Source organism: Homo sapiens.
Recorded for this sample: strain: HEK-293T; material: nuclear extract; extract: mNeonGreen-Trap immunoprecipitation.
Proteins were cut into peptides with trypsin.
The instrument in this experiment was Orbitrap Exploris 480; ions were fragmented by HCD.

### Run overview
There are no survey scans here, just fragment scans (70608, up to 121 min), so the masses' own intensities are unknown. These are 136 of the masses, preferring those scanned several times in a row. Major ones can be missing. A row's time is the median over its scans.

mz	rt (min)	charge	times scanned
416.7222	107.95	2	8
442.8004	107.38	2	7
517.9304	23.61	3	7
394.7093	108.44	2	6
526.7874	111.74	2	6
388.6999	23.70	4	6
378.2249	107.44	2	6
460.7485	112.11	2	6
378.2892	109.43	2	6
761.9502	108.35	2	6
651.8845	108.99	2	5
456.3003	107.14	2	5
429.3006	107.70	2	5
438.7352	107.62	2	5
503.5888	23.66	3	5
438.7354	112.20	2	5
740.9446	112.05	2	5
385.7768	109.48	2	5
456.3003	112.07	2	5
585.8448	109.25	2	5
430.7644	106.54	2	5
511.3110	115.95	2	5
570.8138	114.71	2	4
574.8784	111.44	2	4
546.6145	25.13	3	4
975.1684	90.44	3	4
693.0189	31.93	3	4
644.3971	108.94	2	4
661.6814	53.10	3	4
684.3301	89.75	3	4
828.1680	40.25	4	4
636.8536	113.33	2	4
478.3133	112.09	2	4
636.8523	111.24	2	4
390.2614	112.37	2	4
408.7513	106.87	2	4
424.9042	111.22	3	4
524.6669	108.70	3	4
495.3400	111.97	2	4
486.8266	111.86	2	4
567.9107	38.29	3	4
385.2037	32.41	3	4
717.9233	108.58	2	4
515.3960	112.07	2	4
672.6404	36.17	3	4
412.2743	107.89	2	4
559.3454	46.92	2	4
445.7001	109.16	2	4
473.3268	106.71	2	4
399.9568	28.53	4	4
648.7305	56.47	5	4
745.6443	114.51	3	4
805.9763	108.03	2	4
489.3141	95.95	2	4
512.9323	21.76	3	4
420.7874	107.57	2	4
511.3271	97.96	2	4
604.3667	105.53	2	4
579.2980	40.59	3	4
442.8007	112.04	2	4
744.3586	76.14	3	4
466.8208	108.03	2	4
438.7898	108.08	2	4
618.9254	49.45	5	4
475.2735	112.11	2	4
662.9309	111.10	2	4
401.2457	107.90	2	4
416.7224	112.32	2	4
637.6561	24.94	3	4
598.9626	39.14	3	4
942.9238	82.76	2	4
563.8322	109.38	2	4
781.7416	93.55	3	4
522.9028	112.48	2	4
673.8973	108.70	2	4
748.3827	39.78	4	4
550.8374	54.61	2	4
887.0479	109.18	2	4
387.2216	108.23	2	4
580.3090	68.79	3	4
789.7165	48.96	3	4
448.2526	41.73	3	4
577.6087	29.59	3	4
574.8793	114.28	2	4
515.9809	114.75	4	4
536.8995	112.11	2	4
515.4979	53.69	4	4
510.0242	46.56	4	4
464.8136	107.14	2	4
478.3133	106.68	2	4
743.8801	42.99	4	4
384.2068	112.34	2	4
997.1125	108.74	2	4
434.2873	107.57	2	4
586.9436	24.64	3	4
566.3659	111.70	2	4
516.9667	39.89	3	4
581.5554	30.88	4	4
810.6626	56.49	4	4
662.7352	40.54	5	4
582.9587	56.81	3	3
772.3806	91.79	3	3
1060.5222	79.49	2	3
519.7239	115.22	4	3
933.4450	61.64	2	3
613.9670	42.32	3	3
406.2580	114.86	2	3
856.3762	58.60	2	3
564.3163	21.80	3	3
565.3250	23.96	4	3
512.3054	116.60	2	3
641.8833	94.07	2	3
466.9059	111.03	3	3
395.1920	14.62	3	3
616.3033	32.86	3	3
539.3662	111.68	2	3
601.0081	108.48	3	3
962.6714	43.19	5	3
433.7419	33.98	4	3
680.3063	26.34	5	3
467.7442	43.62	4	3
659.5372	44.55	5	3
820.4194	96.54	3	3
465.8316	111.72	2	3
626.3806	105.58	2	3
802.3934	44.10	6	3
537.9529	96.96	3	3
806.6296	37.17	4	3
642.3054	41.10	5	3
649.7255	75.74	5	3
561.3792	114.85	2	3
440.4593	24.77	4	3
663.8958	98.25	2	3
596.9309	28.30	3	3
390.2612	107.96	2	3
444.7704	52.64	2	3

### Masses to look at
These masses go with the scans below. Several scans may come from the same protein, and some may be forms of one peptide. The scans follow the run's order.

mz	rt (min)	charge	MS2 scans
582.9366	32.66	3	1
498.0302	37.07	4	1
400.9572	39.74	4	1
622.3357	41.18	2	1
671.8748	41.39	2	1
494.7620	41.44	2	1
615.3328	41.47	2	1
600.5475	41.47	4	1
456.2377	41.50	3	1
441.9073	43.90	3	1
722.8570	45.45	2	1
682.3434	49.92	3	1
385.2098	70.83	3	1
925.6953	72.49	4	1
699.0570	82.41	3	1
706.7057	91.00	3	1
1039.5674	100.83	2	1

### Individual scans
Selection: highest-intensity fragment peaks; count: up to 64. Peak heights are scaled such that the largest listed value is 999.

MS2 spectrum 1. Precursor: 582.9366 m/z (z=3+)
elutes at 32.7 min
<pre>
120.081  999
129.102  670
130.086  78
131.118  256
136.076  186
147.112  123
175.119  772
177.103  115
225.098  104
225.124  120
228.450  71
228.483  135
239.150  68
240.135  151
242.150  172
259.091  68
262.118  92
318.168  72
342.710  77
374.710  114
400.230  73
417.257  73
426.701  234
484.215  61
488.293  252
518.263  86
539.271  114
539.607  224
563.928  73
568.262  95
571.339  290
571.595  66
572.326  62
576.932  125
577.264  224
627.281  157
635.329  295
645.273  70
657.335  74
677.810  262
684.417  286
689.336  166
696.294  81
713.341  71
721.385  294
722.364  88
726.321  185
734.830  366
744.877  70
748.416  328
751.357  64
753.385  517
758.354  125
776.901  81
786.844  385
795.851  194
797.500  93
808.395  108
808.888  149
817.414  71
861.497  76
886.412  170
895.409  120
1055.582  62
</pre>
Annotation:
  175.119 y1
  696.294 y5
  426.701 y6 2+
  484.215 y7 2+
  563.928 y13 3+
  262.118 b3
  895.409 b8
  786.844 b13 2+
  627.281 y9-NH3 2+
  677.810 y10-NH3 2+
  734.830 y11-NH3 2+
  576.932 p-H2O 3+
  577.264 p-NH3 3+
  120.081 imm(F)
  136.076 imm(Y)
ID: GGFNTFRDRENYDR
Assignment confidence: strong
Further peaks fit a co-eluting peptide: IQKEEEEILM(ox)ANKR/3 at m/z 582.97, with b2 242.150, y3 417.257, y4 488.293, y5 635.329, y6 748.416, y7 861.497, b7 886.412

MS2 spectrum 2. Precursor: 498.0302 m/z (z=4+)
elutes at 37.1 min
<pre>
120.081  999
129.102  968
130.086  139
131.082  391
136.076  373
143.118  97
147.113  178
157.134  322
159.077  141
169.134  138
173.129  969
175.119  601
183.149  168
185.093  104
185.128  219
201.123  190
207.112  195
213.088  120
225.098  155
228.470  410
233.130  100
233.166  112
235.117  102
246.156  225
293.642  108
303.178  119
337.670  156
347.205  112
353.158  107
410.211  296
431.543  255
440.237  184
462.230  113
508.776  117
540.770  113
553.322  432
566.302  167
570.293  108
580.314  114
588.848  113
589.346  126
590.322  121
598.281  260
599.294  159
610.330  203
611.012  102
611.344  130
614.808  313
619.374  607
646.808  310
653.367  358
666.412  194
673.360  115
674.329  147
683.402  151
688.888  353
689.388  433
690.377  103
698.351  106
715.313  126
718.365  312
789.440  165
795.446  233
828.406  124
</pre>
Annotation:
  175.119 y1
  619.374 y12 2+
  683.402 y13 2+
  795.446 y15 2+
  611.012 y17 3+
  159.077 b2
  131.082 a2
  611.344 y17 3+ isotope
ID: SALQSHQPVARPVSVGLSR
Assignment confidence: strong
Further peaks fit a co-eluting peptide: HFSQGSALILHQR/3 at m/z 498.60, with y2 303.178, y3 440.237, y4 553.322, b7 715.313, b8 828.406

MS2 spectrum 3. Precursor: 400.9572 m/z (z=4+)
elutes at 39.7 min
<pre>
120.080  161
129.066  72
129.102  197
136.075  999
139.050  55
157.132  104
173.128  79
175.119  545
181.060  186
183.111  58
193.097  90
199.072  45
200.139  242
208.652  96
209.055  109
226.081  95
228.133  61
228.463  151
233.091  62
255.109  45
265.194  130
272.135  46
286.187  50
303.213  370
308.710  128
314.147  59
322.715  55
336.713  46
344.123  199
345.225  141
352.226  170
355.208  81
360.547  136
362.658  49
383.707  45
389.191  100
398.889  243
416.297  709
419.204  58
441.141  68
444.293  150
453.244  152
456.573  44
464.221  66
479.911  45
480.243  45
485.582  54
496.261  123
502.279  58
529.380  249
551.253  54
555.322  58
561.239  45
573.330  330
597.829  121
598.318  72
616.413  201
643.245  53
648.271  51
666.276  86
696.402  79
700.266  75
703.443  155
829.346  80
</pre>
Annotation:
  175.119 y1
  303.213 y2
  416.297 y3
  208.652 y3 2+
  529.380 y4
  265.194 y4 2+
  616.413 y5
  308.710 y5 2+
  703.443 y6
  352.226 y6 2+
  360.547 y9 3+
  597.829 y10 2+
  398.889 y10 3+
  453.244 y11 3+
  286.187 y2-NH3
  200.139 y3-NH3 2+
  226.081 b2-H2O
  272.135 internal DR
  464.221 internal RGYS
  136.075 imm(Y)
ID: ENYDRGYSSLLKR
Assignment confidence: very strong

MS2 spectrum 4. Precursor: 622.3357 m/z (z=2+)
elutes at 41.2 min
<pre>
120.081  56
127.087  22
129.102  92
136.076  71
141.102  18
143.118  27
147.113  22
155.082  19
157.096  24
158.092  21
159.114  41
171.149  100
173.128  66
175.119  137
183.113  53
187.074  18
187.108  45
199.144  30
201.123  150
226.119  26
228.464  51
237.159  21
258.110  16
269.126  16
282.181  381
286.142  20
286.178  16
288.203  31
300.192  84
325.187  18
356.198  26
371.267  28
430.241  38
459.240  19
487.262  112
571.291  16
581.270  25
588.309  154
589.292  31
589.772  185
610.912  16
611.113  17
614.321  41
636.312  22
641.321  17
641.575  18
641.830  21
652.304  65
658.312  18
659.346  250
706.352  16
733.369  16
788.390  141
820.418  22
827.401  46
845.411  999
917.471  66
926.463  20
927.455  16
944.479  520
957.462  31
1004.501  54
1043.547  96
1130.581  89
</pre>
Annotation:
  175.119 y1
  430.241 y4
  487.262 y5
  588.309 y6
  659.346 y7
  788.390 y8
  845.411 y9
  944.479 y10
  1043.547 y11
  1130.581 y12
  201.123 b2
  300.192 b3
  158.092 y1-NH3
  286.142 y6-NH3 2+
  827.401 y9-H2O
  926.463 y10-H2O
  927.455 y10-NH3
  183.113 b2-H2O
  282.181 b3-H2O
  173.128 a2
  127.087 internal GP-CO
  129.102 internal VG-CO
  155.082 internal GP
  157.096 internal VG
  159.114 internal SV-CO
  171.149 internal VV-CO
  187.108 internal SV
  199.144 internal VV
  258.110 internal GEA
  286.178 internal SVV
ID: LSVVGEATGGPTR
Assignment confidence: very strong

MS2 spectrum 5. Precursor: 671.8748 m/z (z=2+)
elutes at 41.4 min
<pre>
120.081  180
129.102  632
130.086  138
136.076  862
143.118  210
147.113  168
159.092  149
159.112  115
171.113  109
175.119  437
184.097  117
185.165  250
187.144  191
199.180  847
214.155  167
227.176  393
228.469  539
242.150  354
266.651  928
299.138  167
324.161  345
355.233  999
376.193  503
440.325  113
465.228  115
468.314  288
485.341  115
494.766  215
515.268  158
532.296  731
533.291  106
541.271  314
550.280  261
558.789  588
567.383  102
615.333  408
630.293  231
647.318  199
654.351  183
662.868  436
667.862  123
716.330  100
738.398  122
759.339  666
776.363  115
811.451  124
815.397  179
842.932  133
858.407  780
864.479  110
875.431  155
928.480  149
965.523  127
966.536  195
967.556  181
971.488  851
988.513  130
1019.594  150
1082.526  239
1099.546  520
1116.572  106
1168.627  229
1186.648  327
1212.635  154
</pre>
Annotation:
  175.119 y1
  376.193 y4
  532.296 y5
  647.318 y6
  324.161 y6 2+
  776.363 y7
  875.431 y8
  988.513 y9
  494.766 y9 2+
  1116.572 y10
  558.789 y10 2+
  615.333 y11 2+
  227.176 b2
  355.233 b3
  468.314 b4
  567.383 b5
  811.451 b7
  967.556 b8
  1168.627 b11
  515.268 y5-NH3
  630.293 y6-NH3
  759.339 y7-NH3
  858.407 y8-NH3
  971.488 y9-NH3
  1099.546 y10-NH3
  550.280 y10-NH3 2+
  1212.635 y11-NH3
  199.180 a2
  440.325 a4
  662.868 p-H2O 2+
  214.155 internal LQ-CO
  242.150 internal LQ
ID: LLQLVEDRGSGR
Assignment confidence: very strong

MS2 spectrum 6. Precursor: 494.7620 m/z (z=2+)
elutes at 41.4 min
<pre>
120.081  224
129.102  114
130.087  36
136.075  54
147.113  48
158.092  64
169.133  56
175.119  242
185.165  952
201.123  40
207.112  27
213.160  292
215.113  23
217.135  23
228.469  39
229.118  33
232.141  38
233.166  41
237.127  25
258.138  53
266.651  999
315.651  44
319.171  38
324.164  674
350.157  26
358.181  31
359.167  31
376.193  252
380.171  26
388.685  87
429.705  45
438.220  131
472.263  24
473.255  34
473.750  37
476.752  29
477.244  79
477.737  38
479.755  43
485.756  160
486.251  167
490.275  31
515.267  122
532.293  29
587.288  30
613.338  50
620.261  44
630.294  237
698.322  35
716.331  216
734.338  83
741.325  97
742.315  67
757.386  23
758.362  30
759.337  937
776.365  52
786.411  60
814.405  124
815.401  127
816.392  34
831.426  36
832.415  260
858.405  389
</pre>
Against scan 5, the neutral mass is about 354.23 Da lighter. Recurring here: scan 5's y1, y4, y5, y6 2+ and y7. Shifted by that mass, divided by the ion's charge: scan 5's b5 to 213.160 (b2 here), b11 to 814.405 (b8 here), y11 2+ to 438.220 (y8 2+ here).
Annotation:
  175.119 y1
  232.141 y2
  319.171 y3
  376.193 y4
  532.293 y5
  266.651 y5 2+
  324.164 y6 2+
  776.365 y7
  388.685 y7 2+
  438.220 y8 2+
  213.160 b2
  757.386 b7
  814.405 b8
  158.092 y1-NH3
  215.113 y2-NH3
  358.181 y4-H2O
  359.167 y4-NH3
  515.267 y5-NH3
  258.138 y5-NH3 2+
  630.294 y6-NH3
  315.651 y6-NH3 2+
  759.337 y7-NH3
  380.171 y7-NH3 2+
  858.405 y8-NH3
  429.705 y8-NH3 2+
  185.165 a2
  786.411 a8
  485.756 p-H2O 2+
  486.251 p-NH3 2+
  201.123 internal VE-CO
  229.118 internal VE
  815.401 b8 isotope
ID: LVEDRGSGR
Assignment confidence: very strong

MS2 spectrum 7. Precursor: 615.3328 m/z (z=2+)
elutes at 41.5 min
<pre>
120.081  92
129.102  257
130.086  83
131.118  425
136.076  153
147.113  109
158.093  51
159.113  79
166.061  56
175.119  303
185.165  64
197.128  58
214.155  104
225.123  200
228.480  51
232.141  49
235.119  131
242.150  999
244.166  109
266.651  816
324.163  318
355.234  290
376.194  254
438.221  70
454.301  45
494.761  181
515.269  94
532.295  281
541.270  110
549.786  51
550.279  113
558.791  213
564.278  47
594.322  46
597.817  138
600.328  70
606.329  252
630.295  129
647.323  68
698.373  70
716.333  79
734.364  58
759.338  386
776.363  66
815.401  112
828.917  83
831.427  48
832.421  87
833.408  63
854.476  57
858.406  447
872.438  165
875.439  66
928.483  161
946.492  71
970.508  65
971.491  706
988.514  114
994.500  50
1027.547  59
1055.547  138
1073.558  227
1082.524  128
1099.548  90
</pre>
Compared with scan 5, the neutral mass is about 113.08 Da lighter. Recurring here: scan 5's y5, y6, y6 2+, y7, y8, y9, y9 2+ and y10 2+. Shifted by that mass: that scan's b3 to 242.150 (b2 here), b4 to 355.234 (b3 here), b5 to 454.301 (b4 here), b7 to 698.373 (b6 here), b8 to 854.476 (b7 here).
Annotation:
  175.119 y1
  232.141 y2
  376.194 y4
  532.295 y5
  266.651 y5 2+
  647.323 y6
  324.163 y6 2+
  776.363 y7
  875.439 y8
  438.221 y8 2+
  988.514 y9
  494.761 y9 2+
  558.791 y10 2+
  242.150 b2
  355.234 b3
  454.301 b4
  698.373 b6
  854.476 b7
  1055.547 b10
  158.093 y1-NH3
  515.269 y5-NH3
  630.295 y6-NH3
  759.338 y7-NH3
  858.406 y8-NH3
  970.508 y9-H2O
  971.491 y9-NH3
  1099.548 y10-NH3
  549.786 y10-H2O 2+
  550.279 y10-NH3 2+
  225.123 b2-NH3
  214.155 a2
  1027.547 a10
  606.329 p-H2O 2+
ID: LQLVEDRGSGR
Assignment confidence: very strong

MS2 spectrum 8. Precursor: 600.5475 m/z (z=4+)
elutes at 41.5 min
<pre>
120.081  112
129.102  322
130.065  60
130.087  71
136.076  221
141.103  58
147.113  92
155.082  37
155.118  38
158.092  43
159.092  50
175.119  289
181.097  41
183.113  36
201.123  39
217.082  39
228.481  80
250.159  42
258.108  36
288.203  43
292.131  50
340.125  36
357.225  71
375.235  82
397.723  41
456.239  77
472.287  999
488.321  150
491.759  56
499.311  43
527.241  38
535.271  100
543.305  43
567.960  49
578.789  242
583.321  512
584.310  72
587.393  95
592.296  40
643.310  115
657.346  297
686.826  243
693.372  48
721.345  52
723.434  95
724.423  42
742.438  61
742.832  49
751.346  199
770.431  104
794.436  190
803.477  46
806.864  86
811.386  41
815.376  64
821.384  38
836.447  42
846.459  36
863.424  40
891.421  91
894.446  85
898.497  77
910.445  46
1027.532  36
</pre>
Annotation:
  175.119 y1
  499.311 y4
  250.159 y4 2+
  456.239 y8 2+
  491.759 y9 2+
  535.271 y10 2+
  578.789 y11 2+
  643.310 y12 2+
  686.826 y13 2+
  751.346 y14 2+
  815.376 y15 2+
  357.225 b3
  543.305 b4
  657.346 b5
  770.431 b6
  898.497 b7
  1027.532 b8
  158.092 y1-NH3
  894.446 y8-NH3
  742.832 y14-NH3 2+
  806.864 y15-NH3 2+
  120.081 b2-NH3 2+
  742.438 a6
  159.092 imm(W)
ID: RVTWNLQESESSAPAEDRAPR
Assignment confidence: very strong

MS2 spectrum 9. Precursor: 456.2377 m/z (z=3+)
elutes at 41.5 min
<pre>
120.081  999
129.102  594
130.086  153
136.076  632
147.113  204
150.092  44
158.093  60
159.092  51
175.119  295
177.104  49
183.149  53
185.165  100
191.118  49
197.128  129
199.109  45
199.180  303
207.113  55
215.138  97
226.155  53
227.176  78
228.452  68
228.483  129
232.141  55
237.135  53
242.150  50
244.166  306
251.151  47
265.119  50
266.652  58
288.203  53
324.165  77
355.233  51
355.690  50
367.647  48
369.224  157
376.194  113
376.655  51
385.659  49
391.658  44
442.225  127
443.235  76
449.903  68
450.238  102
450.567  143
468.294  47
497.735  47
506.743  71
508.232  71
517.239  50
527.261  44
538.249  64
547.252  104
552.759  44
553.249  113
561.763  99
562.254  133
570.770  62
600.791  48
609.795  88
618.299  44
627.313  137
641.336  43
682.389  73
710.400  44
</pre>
Against scan 5, the neutral mass is about 23.96 Da heavier. Recurring here: that scan's b2, b3, y1, y4 and y6 2+. Moved by the same mass, divided by the ion's charge: that scan's y9 2+ to 506.743, y10 2+ to 570.770, y11 2+ to 627.313.
Annotation:
  175.119 y1
  232.141 y2
  376.194 y4
  266.652 y5 2+
  324.165 y6 2+
  506.743 y9 2+
  570.770 y10 2+
  627.313 y11 2+
  227.176 b2
  355.233 b3
  158.093 y1-NH3
  391.658 y7-H2O 2+
  497.735 y9-H2O 2+
  561.763 y10-H2O 2+
  562.254 y10-NH3 2+
  199.180 a2
  450.238 p-H2O 3+
  450.567 p-NH3 3+
ID: LLQLVEDRGSGR with an aluminium ion in place of three protons (+23.958 Da) (unlocalised)
Assignment confidence: strong

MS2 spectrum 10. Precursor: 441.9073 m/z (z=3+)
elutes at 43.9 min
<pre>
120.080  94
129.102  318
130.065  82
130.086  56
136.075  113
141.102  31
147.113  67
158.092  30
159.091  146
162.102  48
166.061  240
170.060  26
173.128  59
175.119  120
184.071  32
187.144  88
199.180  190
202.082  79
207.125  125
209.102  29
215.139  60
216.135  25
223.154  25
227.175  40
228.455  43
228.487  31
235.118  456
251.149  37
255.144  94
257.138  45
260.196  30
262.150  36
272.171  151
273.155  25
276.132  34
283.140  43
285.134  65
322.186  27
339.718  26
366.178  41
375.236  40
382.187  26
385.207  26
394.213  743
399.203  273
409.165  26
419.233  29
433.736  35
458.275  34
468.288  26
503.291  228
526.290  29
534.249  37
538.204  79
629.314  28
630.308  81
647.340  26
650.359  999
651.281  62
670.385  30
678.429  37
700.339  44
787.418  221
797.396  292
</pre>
Annotation:
  147.113 y1
  260.196 y2
  526.290 y4
  629.314 y5
  700.339 y6
  797.396 y7
  399.203 y7 2+
  227.175 b2
  129.102 y1-H2O
  130.086 y1-NH3
  255.144 y4-NH3 2+
  199.180 a2
ID: LLGGSVPACHELK
Assignment confidence: very strong

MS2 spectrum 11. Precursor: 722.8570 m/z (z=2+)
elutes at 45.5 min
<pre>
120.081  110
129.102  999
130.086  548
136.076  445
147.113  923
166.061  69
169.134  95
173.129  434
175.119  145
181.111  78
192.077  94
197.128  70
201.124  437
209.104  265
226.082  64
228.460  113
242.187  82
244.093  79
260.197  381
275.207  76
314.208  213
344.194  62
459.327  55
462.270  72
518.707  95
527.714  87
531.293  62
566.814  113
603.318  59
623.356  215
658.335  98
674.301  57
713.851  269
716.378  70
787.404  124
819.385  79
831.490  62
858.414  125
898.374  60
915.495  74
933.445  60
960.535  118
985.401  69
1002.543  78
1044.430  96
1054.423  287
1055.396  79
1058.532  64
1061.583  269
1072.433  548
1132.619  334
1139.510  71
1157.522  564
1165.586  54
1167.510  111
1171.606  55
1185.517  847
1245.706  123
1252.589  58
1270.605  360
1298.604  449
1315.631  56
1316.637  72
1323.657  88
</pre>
Annotation:
  147.113 y1
  260.197 y2
  462.270 y8 2+
  658.335 y11 2+
  244.093 b2
  898.374 b7
  985.401 b8
  1072.433 b9
  1185.517 b10
  1298.604 b11
  129.102 y1-H2O
  130.086 y1-NH3
  242.187 y2-H2O
  226.082 b2-H2O
  1054.423 b9-H2O
  527.714 b9-H2O 2+
  1167.510 b10-H2O
  1157.522 a10
  1270.605 a11
  713.851 p-H2O 2+
  173.129 internal SL-CO
  201.124 internal SL
  314.208 internal SLL
  136.076 imm(Y)
ID: ENYDRGYSSLLK
Assignment confidence: very strong

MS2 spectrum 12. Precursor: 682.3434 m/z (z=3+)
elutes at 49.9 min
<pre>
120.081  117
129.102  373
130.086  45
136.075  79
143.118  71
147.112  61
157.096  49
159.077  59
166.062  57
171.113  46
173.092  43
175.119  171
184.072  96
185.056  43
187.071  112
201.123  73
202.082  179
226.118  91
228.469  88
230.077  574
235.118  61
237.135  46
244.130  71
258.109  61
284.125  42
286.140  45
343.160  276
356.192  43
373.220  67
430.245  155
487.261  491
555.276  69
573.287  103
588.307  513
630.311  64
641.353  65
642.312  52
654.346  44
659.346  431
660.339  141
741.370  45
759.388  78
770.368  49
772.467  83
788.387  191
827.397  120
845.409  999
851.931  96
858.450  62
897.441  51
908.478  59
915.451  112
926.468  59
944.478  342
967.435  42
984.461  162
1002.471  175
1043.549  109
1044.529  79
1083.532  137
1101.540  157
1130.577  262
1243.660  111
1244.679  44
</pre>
Against scan 4, the neutral mass is about 801.35 Da heavier. The peaks in common include that scan's y5, y6, y7, y8, y9, y10, y11 and y12. Shifted by that mass: scan 4's b2 to 1002.471 (b9 here), b3 to 1101.540 (b10 here).
Annotation:
  175.119 y1
  373.220 y3
  487.261 y5
  588.307 y6
  659.346 y7
  788.387 y8
  845.409 y9
  944.478 y10
  1043.549 y11
  1130.577 y12
  1243.660 y13
  851.931 y17 2+
  908.478 y18 2+
  230.077 b2
  343.160 b3
  1002.471 b9
  1101.540 b10
  356.192 y3-NH3
  827.397 y9-H2O
  926.468 y10-H2O
  984.461 b9-H2O
  1083.532 b10-H2O
  202.082 a2
  129.102 internal VG-CO
  157.096 internal VG
  159.077 internal TG
  173.092 internal AT
  187.071 internal GE
  201.123 internal IS
  244.130 internal DK
  258.109 internal GEA
  286.140 internal VGE
ID: NDISEDKLSVVGEATGGPTR
Assignment confidence: very strong

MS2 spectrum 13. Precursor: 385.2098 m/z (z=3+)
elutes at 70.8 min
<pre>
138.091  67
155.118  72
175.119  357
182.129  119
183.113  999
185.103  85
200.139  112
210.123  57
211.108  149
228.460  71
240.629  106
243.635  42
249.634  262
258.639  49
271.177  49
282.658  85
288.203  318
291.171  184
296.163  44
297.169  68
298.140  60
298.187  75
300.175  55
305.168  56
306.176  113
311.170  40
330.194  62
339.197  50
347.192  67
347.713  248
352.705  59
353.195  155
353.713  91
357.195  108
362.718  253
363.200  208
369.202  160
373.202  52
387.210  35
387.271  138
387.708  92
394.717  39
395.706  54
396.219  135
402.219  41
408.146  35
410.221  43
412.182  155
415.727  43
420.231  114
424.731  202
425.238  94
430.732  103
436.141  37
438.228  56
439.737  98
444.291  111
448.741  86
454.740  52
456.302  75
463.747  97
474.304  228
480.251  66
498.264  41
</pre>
Annotation: none made
ID: unknown

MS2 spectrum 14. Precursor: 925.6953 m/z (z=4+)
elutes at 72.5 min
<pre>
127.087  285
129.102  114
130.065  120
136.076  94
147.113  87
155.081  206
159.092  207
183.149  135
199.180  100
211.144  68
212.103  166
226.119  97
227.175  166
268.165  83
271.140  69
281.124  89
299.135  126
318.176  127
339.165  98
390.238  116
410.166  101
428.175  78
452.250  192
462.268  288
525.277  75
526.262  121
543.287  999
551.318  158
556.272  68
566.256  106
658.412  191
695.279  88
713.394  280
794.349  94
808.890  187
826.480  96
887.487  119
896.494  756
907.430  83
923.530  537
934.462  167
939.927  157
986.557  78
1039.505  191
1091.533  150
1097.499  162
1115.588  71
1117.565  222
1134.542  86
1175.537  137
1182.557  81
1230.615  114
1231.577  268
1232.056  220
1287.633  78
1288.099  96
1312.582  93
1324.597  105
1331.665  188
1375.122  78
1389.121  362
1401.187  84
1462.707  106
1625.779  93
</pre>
Annotation:
  147.113 y1
  318.176 y3
  543.287 y5
  713.394 y7
  826.480 y8
  923.530 y9
  462.268 y9 2+
  1401.187 y26 2+
  934.462 y26 3+
  1039.505 y28 3+
  1091.533 y30 3+
  1134.542 y31 3+
  1182.557 y33 3+
  155.081 b2
  212.103 b3
  299.135 b4
  428.175 b5
  1324.597 b25 2+
  1389.121 b26 2+
  129.102 y1-H2O
  526.262 y5-NH3
  281.124 b4-H2O
  410.166 b5-H2O
  566.256 b7-H2O
  127.087 a2
  271.140 a4
  183.149 internal PL-CO
  211.144 internal PL
  226.119 internal PQ
  268.165 internal PLG
  159.092 imm(W)
ID: GPGSEGVWEPGSWPERPRGDAGAEWEPLGIPQGNK
Assignment confidence: strong
Further peaks fit a co-eluting peptide: ILYMTDEVNDPSLTIK/2 at m/z 926.47, with b2 227.175, b3 390.238, y6 658.412, y8 887.487, y9 986.557, y10 1115.588, y11 1230.615, y12 1331.665, y13 1462.707, y14 1625.779

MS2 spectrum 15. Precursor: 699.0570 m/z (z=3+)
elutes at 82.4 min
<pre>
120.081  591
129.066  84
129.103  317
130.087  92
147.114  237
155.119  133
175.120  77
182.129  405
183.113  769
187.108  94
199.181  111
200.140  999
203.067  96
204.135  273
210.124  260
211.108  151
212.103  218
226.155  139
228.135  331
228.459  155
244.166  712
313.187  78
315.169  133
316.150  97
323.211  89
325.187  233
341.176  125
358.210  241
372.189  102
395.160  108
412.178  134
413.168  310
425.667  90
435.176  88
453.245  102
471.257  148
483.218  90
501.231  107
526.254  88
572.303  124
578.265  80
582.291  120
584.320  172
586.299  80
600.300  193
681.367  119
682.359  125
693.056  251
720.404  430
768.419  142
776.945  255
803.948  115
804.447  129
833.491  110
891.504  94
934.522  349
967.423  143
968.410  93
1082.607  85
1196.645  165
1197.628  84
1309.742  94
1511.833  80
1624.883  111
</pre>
Annotation:
  147.114 y1
  244.166 y2
  358.210 y3
  720.404 y13 2+
  776.945 y14 2+
  833.491 y15 2+
  934.522 y17 2+
  228.135 b2
  315.169 b3
  1624.883 b15
  129.103 y1-H2O
  130.087 y1-NH3
  226.155 y2-H2O
  210.124 b2-H2O
  211.108 b2-NH3
  412.178 b4-H2O
  413.168 b4-NH3
  526.254 b5-NH3
  768.419 b14-H2O 2+
  803.948 b15-H2O 2+
  200.140 a2
  693.056 p-H2O 3+
  187.108 internal VS
  203.067 internal SD
  212.103 internal NP
  313.187 internal QAI
  316.150 internal SDL
  325.187 internal INP
  804.447 b15-H2O 2+ isotope
ID: QVSDLISVLREANQAINPK
Assignment confidence: very strong

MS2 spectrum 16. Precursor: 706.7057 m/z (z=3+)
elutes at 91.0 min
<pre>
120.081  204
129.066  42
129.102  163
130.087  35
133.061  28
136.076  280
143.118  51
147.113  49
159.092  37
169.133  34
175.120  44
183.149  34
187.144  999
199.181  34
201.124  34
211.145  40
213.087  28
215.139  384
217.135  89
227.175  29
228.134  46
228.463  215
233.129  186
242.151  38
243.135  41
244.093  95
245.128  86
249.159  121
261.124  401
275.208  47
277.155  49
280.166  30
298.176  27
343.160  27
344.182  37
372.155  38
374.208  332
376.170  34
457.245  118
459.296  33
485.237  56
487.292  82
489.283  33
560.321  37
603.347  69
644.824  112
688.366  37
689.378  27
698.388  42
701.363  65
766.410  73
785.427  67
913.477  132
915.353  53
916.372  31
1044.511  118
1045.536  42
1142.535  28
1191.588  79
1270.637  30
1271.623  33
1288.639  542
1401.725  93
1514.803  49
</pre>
Annotation:
  147.113 y1
  275.208 y2
  603.347 y5
  766.410 y6
  913.477 y7
  457.245 y7 2+
  1044.511 y8
  1191.588 y9
  1288.639 y10
  644.824 y10 2+
  1401.725 y11
  701.363 y11 2+
  1514.803 y12
  215.139 b2
  344.182 b3
  129.102 y1-H2O
  130.087 y1-NH3
  1270.637 y10-H2O
  1271.623 y10-NH3
  187.144 a2
  183.149 internal LP-CO
  199.181 internal IL-CO
  211.145 internal LP
  217.135 internal PF-CO
  227.175 internal IL
  233.129 internal PY-CO
  243.135 internal LE
  245.128 internal PF
  249.159 internal YI-CO
  261.124 internal PY
  277.155 internal YI
  374.208 internal PYI
  376.170 internal PFM
  487.292 internal PYIL
  120.081 imm(F)
  136.076 imm(Y)
ID: TLEPYILPFMFYNDVKK
Assignment confidence: very strong

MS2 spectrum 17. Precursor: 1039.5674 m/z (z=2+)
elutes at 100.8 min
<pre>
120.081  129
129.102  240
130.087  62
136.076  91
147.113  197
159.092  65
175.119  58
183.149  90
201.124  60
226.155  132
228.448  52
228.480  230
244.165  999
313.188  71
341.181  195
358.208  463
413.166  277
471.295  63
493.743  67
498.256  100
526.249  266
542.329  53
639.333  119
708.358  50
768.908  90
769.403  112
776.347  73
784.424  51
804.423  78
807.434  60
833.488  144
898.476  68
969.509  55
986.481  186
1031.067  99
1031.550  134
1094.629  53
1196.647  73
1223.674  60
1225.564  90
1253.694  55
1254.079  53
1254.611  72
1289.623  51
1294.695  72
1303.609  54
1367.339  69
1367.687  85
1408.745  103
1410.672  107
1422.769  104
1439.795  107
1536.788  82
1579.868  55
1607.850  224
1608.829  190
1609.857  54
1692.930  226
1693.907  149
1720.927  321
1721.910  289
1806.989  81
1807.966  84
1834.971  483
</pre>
Relative to scan 15, the neutral mass is about 17.03 Da lighter. Shared peaks include scan 15's y1, y2, y3 and y15 2+. Moved by the same mass: that scan's b15 to 1607.850.
Annotation:
  147.113 y1
  244.165 y2
  358.208 y3
  471.295 y4
  542.329 y5
  784.424 y7
  1253.694 y11
  1439.795 y13
  833.488 y15 2+
  413.166 b4
  526.249 b5
  639.333 b6
  1094.629 b10
  1223.674 b11
  1294.695 b12
  1408.745 b13
  1536.788 b14
  768.908 b14 2+
  1607.850 b15
  804.423 b15 2+
  1720.927 b16
  1834.971 b17
  129.102 y1-H2O
  130.087 y1-NH3
  226.155 y2-H2O
  341.181 y3-NH3
  1422.769 y13-NH3
  708.358 b7-H2O
  807.434 b8-H2O
  498.256 a5
  1692.930 a16
  1031.067 p-NH3 2+
  201.124 internal IS
  313.188 internal QAI
  769.403 b14 2+ isotope
ID: (pyro)-QVSDLISVLREANQAINPK
Assignment confidence: very strong

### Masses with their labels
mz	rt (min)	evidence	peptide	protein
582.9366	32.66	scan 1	GGFNTFRDRENYDR	DDX5
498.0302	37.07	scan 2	SALQSHQPVARPVSVGLSR	PHRF1
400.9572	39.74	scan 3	ENYDRGYSSLLKR	DDX5
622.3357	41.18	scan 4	LSVVGEATGGPTR	ZNF71
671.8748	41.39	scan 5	LLQLVEDRGSGR	DDX5
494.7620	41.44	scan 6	LVEDRGSGR	DDX5
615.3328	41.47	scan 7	LQLVEDRGSGR	DDX5
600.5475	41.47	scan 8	RVTWNLQESESSAPAEDRAPR	PHRF1
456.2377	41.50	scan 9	LLQLVEDRGSGR plus an aluminium ion in place of three protons (+23.958 Da), site not determined	DDX5
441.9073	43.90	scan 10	LLGGSVPACHELK	ZNF71
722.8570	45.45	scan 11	ENYDRGYSSLLK	DDX5
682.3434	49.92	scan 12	NDISEDKLSVVGEATGGPTR	ZNF71
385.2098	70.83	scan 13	not assigned	-
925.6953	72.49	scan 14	GPGSEGVWEPGSWPERPRGDAGAEWEPLGIPQGNK	ZNF71
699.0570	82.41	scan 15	QVSDLISVLREANQAINPK	DDX5
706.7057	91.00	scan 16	TLEPYILPFMFYNDVKK	SMCHD1
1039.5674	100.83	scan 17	(pyro)-QVSDLISVLREANQAINPK	DDX5

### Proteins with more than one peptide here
- Scans 1, 3, 5, 6, 7, 9, 11, 15 and 17: 7 peptides of Probable ATP-dependent RNA helicase DDX5 (DDX5, P17844). These scans cover residues 452-482 and 503-524 of its 614 residues.
- Scans 2 and 8: 2 peptides of PHD and RING finger domain-containing protein 1 (PHRF1, Q9P1Y6). These scans cover residues 467-485 and 1402-1422 of its 1649 residues.
- Scans 4, 10, 12 and 14: 4 peptides of Endothelial zinc finger protein induced by tumor necrosis factor alpha (ZNF71, Q9NQZ8). These scans cover residues 8-27 and 32-79 of its 489 residues.